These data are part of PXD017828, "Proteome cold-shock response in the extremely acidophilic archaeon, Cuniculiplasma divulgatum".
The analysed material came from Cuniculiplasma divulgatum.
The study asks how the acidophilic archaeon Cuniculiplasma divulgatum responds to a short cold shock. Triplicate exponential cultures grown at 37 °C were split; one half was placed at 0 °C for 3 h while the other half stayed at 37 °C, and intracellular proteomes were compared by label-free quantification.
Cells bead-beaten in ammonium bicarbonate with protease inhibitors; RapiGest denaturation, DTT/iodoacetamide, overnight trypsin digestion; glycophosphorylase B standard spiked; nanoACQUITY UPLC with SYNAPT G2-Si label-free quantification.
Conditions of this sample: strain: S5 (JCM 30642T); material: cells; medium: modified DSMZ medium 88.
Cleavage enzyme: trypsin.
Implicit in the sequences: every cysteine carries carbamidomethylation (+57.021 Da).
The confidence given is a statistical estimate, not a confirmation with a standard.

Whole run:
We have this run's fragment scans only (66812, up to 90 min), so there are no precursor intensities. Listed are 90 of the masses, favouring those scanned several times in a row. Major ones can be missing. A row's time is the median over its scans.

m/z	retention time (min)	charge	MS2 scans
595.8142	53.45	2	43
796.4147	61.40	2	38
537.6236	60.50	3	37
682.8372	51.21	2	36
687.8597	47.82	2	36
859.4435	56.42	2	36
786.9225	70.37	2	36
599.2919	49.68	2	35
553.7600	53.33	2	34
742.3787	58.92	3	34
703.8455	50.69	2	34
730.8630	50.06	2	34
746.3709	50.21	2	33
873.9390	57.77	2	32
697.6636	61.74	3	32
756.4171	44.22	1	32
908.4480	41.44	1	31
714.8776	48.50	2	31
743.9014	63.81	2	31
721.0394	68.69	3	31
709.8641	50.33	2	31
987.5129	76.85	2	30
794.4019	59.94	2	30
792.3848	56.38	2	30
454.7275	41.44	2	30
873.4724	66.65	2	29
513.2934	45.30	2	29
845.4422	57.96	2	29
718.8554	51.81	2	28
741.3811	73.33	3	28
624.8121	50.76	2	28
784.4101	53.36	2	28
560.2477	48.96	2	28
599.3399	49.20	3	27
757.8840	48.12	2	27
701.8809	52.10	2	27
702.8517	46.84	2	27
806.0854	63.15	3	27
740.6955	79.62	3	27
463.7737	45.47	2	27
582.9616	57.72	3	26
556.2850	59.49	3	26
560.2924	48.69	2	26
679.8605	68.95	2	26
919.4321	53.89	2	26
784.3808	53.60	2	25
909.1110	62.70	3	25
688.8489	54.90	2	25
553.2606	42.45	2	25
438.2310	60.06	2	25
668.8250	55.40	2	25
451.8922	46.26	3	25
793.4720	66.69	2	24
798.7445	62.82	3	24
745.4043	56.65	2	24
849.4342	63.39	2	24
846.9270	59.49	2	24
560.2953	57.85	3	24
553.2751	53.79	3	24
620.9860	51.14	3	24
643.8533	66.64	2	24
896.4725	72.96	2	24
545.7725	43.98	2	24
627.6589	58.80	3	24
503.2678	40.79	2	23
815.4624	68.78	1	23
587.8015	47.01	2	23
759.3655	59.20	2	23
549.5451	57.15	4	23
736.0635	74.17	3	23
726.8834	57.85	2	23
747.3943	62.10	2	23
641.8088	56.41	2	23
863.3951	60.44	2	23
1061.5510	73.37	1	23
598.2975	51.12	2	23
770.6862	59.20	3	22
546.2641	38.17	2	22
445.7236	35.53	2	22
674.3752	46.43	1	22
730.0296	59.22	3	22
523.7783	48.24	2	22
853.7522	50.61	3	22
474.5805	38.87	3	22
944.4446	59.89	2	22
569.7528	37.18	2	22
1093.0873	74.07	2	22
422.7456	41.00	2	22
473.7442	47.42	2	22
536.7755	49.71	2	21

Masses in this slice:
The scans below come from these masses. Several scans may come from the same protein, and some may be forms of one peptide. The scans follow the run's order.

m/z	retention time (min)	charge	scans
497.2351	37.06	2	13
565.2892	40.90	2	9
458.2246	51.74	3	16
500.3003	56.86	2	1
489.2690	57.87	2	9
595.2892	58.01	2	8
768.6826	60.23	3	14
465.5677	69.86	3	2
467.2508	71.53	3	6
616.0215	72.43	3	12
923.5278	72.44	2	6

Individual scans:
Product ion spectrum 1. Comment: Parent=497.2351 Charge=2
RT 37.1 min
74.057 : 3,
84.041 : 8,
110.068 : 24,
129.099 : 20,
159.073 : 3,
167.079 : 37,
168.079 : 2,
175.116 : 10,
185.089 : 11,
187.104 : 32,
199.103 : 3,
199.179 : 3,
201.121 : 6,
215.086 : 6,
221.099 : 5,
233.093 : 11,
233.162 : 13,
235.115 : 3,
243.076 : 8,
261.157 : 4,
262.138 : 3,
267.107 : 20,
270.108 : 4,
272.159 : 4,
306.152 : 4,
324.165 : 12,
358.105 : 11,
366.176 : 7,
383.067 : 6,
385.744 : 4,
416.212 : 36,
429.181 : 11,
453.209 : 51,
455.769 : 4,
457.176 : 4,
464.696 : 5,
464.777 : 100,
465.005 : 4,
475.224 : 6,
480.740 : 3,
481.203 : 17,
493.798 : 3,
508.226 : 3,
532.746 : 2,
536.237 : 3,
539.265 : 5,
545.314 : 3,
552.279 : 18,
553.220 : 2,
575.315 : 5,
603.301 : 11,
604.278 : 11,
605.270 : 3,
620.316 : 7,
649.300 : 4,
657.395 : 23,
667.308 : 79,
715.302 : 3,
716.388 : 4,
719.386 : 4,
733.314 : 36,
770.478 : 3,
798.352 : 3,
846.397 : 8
Ion assignments: 175.116 is y1 | 233.162 is a2 | 261.157 is b2 | 475.224 is y4 | 604.278 is y5 | 715.302 is y6-H2O | 733.314 is y6 | 846.397 is y7
Best match: FLEEGNER (confidence 90%)

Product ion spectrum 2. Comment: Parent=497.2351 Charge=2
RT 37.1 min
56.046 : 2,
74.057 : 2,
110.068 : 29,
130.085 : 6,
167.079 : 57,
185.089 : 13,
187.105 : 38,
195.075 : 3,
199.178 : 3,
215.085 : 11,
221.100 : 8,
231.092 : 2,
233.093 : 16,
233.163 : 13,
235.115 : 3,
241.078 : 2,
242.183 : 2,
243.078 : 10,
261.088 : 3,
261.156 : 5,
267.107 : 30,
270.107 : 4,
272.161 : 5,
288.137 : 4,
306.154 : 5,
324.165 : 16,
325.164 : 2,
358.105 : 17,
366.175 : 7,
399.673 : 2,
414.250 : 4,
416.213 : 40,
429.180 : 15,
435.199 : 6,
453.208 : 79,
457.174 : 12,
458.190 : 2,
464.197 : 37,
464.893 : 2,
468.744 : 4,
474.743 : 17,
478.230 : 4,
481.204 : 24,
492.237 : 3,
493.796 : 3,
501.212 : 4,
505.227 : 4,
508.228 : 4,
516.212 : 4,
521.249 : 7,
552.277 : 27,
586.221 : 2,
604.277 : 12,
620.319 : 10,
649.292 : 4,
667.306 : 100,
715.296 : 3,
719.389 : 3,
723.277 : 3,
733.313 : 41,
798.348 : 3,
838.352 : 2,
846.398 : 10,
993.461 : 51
The same precursor as scan 1 and at about the same time. Shared peaks include scan 1's b2, y5, y6 and y7.
Ion assignments: 233.163 is a2 | 261.156 is b2 | 604.277 is y5 | 715.296 is y6-H2O | 733.313 is y6 | 846.398 is y7 | 993.461 is p
Best match: FLEEGNER (confidence 90%)

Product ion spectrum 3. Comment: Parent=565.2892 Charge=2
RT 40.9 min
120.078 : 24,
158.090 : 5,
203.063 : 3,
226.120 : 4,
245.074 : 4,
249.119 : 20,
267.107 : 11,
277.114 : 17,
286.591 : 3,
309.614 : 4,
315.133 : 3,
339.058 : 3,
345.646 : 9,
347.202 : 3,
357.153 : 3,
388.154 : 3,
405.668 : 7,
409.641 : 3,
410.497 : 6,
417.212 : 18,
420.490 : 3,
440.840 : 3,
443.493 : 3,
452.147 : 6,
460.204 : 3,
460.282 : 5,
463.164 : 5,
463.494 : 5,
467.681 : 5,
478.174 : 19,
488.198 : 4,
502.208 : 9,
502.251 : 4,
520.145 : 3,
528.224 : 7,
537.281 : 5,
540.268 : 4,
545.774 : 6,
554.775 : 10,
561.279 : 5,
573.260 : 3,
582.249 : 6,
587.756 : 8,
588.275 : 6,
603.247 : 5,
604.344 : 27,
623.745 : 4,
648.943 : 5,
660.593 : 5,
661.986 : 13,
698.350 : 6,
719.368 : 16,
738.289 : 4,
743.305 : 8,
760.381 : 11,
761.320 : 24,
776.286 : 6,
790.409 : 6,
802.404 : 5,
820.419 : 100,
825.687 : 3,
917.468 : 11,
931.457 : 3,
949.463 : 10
Ion assignments: 203.063 is b2 | 561.279 is y5 | 698.350 is b6
Best match: SDRIPELGDK (confidence 90%)

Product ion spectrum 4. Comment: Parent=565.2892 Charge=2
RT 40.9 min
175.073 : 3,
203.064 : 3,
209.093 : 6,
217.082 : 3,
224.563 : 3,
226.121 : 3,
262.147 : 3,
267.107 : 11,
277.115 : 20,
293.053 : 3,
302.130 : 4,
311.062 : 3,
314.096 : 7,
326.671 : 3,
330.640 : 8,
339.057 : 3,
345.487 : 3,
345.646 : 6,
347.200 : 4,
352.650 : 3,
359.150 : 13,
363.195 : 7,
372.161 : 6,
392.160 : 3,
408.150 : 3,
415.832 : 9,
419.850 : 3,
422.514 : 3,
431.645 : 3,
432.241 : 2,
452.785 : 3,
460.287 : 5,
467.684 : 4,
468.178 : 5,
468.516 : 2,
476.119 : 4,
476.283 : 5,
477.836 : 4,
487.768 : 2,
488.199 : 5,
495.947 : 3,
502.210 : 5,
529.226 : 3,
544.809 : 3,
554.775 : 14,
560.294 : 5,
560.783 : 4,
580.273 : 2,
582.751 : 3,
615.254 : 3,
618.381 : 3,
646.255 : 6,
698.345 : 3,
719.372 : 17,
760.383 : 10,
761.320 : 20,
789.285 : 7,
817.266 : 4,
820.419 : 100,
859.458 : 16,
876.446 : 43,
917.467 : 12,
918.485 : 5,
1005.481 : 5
Ion assignments: 175.073 is a2 | 203.064 is b2 | 302.130 is y3-NH3 | 432.241 is y4 | 698.345 is b6
Best match: SDRIPELGDK (confidence 60%); none of these (confidence 40%)

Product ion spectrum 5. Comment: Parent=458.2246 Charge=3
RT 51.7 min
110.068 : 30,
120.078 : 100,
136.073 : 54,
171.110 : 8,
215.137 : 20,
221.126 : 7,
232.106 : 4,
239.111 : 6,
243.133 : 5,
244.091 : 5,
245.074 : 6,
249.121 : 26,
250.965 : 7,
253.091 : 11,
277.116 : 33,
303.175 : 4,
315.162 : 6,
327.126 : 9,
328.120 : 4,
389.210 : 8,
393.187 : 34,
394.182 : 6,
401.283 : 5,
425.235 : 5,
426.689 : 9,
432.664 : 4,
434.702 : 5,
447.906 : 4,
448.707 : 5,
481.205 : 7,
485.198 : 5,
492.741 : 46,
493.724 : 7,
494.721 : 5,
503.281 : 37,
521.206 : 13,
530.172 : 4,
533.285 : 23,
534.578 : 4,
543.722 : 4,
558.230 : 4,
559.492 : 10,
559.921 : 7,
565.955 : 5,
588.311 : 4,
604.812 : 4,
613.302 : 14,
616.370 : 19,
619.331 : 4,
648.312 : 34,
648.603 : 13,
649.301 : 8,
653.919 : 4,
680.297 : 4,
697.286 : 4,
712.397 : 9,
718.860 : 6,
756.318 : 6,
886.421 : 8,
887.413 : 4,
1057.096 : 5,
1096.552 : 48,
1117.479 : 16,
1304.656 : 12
Ion assignments: 249.121 is a2 | 277.116 is b2 | 303.175 is y3 | 393.187 is y7++ | 434.702 is y8-H2O++ | 533.285 is y5 | 588.311 is b5 | 613.302 is y11++ | 648.312 is y6 | 886.421 is y8 | 1096.552 is y10
Best match: FEIPTHDVMGAR (confidence 99%)

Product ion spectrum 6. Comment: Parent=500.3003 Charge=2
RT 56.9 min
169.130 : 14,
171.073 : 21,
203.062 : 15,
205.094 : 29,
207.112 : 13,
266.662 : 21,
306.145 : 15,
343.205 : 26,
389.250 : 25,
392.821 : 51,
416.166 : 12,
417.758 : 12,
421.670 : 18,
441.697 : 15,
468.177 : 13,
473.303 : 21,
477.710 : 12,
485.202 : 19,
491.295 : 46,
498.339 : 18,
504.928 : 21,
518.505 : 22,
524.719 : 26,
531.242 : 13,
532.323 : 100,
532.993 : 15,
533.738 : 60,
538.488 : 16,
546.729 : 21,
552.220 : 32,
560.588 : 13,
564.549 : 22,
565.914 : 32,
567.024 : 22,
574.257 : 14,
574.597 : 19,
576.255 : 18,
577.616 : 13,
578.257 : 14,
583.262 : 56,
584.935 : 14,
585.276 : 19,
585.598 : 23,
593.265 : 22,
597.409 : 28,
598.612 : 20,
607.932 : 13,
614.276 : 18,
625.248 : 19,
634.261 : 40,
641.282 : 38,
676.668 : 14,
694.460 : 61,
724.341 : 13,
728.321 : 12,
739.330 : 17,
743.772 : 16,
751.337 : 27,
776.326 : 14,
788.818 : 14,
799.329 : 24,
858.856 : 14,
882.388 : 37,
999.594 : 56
Ion assignments: 205.094 is b2 | 306.145 is b3 | 389.250 is y7-H2O++ | 417.758 is y8-H2O++ | 491.295 is p-H2O++ | 498.339 is y4 | 597.409 is y5 | 694.460 is y6 | 999.594 is p
Best match: FGTPVIRPL (confidence 95%)

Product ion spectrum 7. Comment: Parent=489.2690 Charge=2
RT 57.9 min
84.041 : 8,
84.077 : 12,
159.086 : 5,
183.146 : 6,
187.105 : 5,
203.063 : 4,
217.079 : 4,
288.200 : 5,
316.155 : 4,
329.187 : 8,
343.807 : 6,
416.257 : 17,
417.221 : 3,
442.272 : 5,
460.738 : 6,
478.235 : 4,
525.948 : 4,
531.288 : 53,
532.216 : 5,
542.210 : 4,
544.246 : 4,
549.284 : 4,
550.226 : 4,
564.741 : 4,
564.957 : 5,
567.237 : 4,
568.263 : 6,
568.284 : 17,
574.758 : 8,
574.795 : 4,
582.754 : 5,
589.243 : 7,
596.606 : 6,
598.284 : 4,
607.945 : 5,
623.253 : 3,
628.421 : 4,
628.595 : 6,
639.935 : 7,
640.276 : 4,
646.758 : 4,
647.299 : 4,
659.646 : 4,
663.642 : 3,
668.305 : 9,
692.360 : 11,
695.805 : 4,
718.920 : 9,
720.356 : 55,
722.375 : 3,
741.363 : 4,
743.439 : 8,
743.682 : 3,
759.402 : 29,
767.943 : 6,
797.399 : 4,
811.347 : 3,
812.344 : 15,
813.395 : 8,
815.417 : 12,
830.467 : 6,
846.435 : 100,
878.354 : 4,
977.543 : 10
Ion assignments: 288.200 is y2 | 628.421 is y5 | 743.439 is y6 | 830.467 is y7 | 977.543 is p
Best match: FSDLLNIR (confidence 90%)

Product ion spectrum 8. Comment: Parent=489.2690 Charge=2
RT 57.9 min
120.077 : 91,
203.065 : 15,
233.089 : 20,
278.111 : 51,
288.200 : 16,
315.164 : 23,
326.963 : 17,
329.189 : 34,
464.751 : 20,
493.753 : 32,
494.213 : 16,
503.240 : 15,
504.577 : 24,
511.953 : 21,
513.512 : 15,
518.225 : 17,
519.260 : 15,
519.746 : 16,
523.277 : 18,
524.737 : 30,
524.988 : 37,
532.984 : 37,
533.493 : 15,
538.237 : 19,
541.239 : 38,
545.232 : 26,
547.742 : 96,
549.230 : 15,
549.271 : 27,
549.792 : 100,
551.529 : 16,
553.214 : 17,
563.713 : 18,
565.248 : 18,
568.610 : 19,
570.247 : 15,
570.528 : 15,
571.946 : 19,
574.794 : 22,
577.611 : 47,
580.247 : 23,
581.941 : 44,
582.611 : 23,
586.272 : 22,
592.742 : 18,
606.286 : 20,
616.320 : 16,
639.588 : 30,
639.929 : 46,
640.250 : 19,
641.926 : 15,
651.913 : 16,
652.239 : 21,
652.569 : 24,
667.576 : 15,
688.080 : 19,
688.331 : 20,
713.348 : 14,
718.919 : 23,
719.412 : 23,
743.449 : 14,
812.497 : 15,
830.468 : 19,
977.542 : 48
Same precursor as scan 7 and at about the same time. The peaks in common include scan 7's y2, y6 and y7.
Ion assignments: 288.200 is y2 | 743.449 is y6 | 830.468 is y7 | 977.542 is p
Best match: FSDLLNIR (confidence 90%)

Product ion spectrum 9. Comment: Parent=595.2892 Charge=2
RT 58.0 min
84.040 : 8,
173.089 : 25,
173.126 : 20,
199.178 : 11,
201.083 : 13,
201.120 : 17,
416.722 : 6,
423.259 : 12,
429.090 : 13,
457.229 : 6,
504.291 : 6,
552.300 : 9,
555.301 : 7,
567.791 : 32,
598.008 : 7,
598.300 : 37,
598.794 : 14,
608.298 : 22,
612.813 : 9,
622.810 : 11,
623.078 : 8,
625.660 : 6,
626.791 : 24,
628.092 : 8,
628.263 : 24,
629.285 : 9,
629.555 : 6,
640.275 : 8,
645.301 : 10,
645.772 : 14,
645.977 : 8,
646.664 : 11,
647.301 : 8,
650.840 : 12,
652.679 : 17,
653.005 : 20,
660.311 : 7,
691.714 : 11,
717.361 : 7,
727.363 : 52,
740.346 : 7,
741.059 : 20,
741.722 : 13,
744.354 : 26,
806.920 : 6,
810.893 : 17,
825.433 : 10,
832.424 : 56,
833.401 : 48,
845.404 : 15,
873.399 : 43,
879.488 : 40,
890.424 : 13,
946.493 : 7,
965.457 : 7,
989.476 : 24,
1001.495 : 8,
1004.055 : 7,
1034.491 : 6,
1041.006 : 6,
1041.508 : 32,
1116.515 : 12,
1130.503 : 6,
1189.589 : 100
Ion assignments: none
Best match: unknown

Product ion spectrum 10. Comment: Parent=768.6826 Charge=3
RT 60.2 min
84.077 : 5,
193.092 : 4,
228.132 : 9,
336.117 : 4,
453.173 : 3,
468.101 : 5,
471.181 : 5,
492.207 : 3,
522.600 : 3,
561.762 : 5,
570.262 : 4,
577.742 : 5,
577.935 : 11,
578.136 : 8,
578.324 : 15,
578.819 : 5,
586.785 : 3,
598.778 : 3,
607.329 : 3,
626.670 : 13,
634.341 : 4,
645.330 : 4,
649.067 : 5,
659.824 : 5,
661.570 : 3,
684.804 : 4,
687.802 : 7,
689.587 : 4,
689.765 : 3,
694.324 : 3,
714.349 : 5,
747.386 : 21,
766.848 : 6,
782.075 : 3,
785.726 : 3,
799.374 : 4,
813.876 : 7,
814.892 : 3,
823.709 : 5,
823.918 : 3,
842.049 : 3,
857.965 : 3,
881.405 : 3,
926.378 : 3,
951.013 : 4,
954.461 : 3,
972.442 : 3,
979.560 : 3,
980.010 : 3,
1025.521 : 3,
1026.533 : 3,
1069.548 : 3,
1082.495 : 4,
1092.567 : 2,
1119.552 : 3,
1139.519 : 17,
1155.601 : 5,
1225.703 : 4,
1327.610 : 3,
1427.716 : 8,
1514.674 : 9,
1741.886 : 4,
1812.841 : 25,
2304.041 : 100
Ion assignments: 336.117 is b3 | 492.207 is b5 | 813.876 is y14++ | 1812.841 is y15 | 2304.041 is p
Best match: GYDGVWLDMNEPSVHNVESR (confidence 60%); none of these (confidence 40%)

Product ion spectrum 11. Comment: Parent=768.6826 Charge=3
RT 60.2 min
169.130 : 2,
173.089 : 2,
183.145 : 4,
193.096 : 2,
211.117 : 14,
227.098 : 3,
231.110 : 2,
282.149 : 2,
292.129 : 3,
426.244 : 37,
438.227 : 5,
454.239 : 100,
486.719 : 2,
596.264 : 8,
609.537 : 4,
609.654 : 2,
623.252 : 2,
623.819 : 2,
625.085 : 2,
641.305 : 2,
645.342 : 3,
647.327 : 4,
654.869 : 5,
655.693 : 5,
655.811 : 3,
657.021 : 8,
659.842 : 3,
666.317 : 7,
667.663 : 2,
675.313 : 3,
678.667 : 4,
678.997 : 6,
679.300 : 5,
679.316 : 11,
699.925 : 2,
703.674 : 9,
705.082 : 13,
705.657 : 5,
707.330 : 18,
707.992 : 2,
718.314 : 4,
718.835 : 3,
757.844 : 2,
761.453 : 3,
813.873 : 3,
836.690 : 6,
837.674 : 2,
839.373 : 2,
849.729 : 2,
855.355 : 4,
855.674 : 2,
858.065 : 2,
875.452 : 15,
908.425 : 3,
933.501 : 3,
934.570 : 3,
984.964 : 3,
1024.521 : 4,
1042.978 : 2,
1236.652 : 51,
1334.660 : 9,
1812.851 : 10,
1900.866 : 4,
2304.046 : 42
Ion assignments: 193.096 is a2 | 813.873 is y14++ | 984.964 is y17++ | 1024.521 is y9 | 1812.851 is y15 | 2304.046 is p
Best match: GYDGVWLDMNEPSVHNVESR (confidence 60%); none of these (confidence 40%)

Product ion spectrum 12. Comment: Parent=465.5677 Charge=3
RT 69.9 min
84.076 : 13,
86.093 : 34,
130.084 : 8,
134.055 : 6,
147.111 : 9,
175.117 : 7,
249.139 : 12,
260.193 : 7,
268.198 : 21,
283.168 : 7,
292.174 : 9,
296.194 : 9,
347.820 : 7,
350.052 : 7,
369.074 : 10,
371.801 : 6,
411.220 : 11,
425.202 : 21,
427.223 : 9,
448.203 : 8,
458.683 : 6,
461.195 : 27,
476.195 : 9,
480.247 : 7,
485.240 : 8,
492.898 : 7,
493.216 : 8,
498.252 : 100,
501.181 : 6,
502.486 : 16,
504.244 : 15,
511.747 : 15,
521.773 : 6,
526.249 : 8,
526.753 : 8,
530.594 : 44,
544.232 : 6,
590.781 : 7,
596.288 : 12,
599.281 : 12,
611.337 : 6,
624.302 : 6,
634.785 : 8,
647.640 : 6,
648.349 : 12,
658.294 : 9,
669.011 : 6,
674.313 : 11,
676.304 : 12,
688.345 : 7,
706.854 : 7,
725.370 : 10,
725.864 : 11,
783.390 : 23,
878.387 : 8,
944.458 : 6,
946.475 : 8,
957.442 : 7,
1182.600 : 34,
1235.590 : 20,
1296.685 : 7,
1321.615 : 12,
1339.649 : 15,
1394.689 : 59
Ion assignments: none
Best match: unknown

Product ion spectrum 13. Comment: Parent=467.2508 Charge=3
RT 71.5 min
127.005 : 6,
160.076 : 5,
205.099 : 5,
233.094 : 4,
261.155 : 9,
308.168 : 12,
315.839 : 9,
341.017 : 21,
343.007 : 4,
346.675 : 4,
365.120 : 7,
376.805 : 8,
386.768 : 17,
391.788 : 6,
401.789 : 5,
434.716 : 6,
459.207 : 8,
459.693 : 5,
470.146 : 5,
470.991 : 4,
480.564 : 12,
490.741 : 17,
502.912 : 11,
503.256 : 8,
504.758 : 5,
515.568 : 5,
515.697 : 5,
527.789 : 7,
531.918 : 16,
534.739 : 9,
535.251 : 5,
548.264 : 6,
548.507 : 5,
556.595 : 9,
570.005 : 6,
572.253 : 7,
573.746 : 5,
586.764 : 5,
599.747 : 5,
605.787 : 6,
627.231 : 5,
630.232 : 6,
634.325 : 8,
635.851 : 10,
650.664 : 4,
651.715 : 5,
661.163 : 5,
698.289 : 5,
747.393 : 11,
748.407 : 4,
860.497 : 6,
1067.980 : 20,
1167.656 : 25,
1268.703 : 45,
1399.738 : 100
Ion assignments: 205.099 is a2 | 233.094 is b2 | 261.155 is y3 | 504.758 is b9-H2O++ | 527.789 is y10++ | 634.325 is y6 | 748.407 is b7-H2O | 860.497 is y8 | 1167.656 is y11 | 1268.703 is y12 | 1399.738 is p
Best match: MTIGHILEMIGGK (confidence 99%)

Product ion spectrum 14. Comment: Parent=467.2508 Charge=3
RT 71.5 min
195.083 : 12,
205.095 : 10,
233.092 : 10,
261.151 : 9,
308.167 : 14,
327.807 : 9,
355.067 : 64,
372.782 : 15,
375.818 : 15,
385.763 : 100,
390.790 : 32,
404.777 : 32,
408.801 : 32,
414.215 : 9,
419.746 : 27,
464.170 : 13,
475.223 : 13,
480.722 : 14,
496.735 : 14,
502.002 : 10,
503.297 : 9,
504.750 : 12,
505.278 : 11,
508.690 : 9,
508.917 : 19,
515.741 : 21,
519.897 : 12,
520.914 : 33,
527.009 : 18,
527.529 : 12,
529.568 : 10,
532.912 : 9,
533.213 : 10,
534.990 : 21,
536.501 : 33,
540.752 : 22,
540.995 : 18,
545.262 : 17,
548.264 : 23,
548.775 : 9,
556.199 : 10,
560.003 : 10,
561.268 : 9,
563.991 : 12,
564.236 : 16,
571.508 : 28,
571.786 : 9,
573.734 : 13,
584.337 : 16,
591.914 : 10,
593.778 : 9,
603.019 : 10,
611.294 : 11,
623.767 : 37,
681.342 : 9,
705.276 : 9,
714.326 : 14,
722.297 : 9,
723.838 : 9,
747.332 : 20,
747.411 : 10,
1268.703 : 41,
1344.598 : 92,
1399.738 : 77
The same precursor as scan 13 and at about the same time. Shared peaks include that scan's b2, y3 and y12.
Ion assignments: 233.092 is b2 | 261.151 is y3 | 504.750 is b9-H2O++ | 505.278 is y5 | 584.337 is y11++ | 747.411 is y7 | 1268.703 is y12 | 1399.738 is p
Best match: MTIGHILEMIGGK (confidence 90%)

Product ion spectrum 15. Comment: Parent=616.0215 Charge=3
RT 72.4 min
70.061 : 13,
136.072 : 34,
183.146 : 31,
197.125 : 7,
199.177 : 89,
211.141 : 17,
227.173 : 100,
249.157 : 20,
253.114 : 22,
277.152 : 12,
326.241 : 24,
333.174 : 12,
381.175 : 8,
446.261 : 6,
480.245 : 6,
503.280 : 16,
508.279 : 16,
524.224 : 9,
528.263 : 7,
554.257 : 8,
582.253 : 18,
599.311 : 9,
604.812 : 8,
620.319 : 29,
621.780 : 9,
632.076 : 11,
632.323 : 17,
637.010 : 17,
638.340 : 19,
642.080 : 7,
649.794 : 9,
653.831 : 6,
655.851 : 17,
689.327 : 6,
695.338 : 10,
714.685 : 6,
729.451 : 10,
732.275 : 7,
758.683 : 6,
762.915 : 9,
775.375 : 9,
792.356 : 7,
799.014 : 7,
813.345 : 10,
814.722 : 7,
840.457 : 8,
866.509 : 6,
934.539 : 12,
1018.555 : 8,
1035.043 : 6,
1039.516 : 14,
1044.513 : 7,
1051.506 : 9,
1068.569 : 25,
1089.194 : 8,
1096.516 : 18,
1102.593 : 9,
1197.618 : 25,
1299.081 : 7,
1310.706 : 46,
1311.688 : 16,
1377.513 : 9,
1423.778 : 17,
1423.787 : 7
Ion assignments: 199.177 is a2 | 227.173 is b2 | 326.241 is b3 | 333.174 is y3 | 446.261 is y4 | 503.280 is y5 | 599.311 is y11++ | 655.851 is y12++ | 729.451 is y7 | 866.509 is y8 | 1068.569 is y10 | 1197.618 is y11 | 1310.706 is y12 | 1423.778 is y13
Best match: IIVPILESDHILGLGEK (confidence 90%)

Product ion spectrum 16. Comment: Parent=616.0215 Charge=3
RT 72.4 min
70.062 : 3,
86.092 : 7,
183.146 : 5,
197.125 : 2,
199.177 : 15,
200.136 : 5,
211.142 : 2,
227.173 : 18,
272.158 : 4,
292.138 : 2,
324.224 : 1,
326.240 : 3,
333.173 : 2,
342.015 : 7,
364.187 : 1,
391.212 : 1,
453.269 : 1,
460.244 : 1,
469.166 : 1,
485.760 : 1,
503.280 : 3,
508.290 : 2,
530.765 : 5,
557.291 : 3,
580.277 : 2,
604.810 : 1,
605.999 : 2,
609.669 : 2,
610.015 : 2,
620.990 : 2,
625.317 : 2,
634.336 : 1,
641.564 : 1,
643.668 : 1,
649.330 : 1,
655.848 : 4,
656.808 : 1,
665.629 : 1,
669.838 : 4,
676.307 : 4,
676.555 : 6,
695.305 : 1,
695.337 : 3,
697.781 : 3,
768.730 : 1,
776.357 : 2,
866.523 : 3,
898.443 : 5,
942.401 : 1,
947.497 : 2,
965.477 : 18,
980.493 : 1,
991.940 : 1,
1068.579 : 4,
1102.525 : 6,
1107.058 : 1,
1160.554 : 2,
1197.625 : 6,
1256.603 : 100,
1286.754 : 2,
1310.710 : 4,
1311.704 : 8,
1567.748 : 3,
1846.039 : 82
Same precursor as scan 15 and at about the same time. Recurring here: that scan's b3, y3, y5, y8, y10, y11, y12 and y12++.
Ion assignments: 199.177 is a2 | 227.173 is b2 | 326.240 is b3 | 333.173 is y3 | 503.280 is y5 | 610.015 is p-H2O+++ | 655.848 is y12++ | 866.523 is y8 | 1068.579 is y10 | 1197.625 is y11 | 1310.710 is y12
Best match: IIVPILESDHILGLGEK (confidence 90%)

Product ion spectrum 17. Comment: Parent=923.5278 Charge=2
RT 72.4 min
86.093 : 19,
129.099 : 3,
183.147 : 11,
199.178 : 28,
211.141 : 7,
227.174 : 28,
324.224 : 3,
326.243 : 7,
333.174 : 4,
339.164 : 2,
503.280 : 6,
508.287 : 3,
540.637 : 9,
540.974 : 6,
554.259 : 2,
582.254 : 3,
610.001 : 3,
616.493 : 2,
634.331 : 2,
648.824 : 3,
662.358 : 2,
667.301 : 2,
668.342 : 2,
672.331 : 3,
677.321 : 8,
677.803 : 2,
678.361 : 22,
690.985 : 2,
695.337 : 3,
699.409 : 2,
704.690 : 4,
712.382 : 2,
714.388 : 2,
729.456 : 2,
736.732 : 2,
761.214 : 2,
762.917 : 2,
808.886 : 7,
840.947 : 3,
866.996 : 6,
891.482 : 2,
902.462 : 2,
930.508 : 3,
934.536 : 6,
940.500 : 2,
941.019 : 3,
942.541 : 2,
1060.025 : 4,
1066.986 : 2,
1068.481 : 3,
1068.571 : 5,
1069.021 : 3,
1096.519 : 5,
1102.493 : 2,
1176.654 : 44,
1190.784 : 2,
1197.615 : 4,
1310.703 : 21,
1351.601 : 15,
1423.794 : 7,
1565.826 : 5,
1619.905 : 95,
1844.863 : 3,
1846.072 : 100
Same neutral mass as scan 15, at another charge and at about the same time. Shared peaks include that scan's b3, y3, y5, y7, y10, y11, y12 and y13.
Ion assignments: 199.178 is a2 | 227.174 is b2 | 326.243 is b3 | 333.174 is y3 | 503.280 is y5 | 712.382 is y13++ | 729.456 is y7 | 866.996 is y16++ | 1068.571 is y10 | 1197.615 is y11 | 1310.703 is y12 | 1423.794 is y13 | 1619.905 is y15 | 1846.072 is p
Best match: IIVPILESDHILGLGEK (confidence 90%)

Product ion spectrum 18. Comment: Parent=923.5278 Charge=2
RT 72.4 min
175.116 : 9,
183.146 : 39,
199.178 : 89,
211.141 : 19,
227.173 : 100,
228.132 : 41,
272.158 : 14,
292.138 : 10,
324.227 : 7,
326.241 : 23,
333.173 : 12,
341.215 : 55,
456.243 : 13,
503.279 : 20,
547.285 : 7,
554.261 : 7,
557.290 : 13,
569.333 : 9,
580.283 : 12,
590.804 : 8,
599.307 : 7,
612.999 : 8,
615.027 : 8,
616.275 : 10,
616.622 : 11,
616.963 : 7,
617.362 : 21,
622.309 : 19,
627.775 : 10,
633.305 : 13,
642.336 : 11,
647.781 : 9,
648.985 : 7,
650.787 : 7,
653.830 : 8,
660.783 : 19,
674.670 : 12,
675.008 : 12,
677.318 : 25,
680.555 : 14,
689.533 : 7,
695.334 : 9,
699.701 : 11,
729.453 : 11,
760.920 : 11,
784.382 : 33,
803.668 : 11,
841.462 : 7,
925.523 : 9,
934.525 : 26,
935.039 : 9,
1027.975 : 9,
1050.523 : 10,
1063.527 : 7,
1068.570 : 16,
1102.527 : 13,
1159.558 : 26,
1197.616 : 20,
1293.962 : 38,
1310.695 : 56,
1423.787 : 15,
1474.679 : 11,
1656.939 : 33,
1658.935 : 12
The same precursor as scan 17 and at about the same time. The peaks in common include that scan's b3, y3, y5, y7, y10, y11, y12 and y13.
Ion assignments: 199.178 is a2 | 227.173 is b2 | 228.132 is GLG internal | 324.227 is PIL internal | 326.241 is b3 | 333.173 is y3 | 503.279 is y5 | 590.804 is y11-NH3++ | 599.307 is y11++ | 729.453 is y7 | 760.920 is y14++ | 1068.570 is y10 | 1197.616 is y11 | 1310.695 is y12 | 1423.787 is y13
Best match: IIVPILESDHILGLGEK (confidence 90%)

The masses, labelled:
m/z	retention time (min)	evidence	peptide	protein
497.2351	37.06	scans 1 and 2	FLEEGNER	DNA-directed RNA polymerase subunit beta (A0A1N5VUX4)
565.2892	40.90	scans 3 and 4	SDRIPELGDK	DNA-directed RNA polymerase subunit beta (A0A1N5VUX4)
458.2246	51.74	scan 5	FEIPTHDVMGAR	DNA-directed RNA polymerase subunit beta (A0A1N5VUX4)
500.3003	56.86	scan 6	FGTPVIRPL	Alpha-glucosidase (A0A1R4A805)
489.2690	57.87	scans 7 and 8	FSDLLNIR	Alpha-glucosidase (A0A1R4A805)
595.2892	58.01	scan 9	unknown	-
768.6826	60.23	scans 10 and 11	GYDGVWLDMNEPSVHNVESR (uncertain)	Alpha-glucosidase (A0A1R4A805), if the peptide is right
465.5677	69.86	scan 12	unknown	-
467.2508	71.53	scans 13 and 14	MTIGHILEMIGGK	DNA-directed RNA polymerase subunit beta (A0A1N5VUX4)
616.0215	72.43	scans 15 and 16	IIVPILESDHILGLGEK	Alpha-glucosidase (A0A1R4A805)
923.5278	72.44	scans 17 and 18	IIVPILESDHILGLGEK	Alpha-glucosidase (A0A1R4A805)

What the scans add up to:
- Scans 1, 2, 3, 5, 13 and 14: 4 peptides of DNA-directed RNA polymerase subunit beta (CSP5_1522, A0A1N5VUX4). These scans cover residues 852-863, 898-905, 947-956 and 998-1010 of its 1200 residues. Scan 4 may belong here too.
- Scans 6, 7, 8, 15, 16, 17 and 18: 3 peptides of Alpha-glucosidase (CPM_1301, A0A1R4A805). These scans cover residues 54-70, 475-482 and 499-507 of its 642 residues. Scans 10 and 11 may belong here too.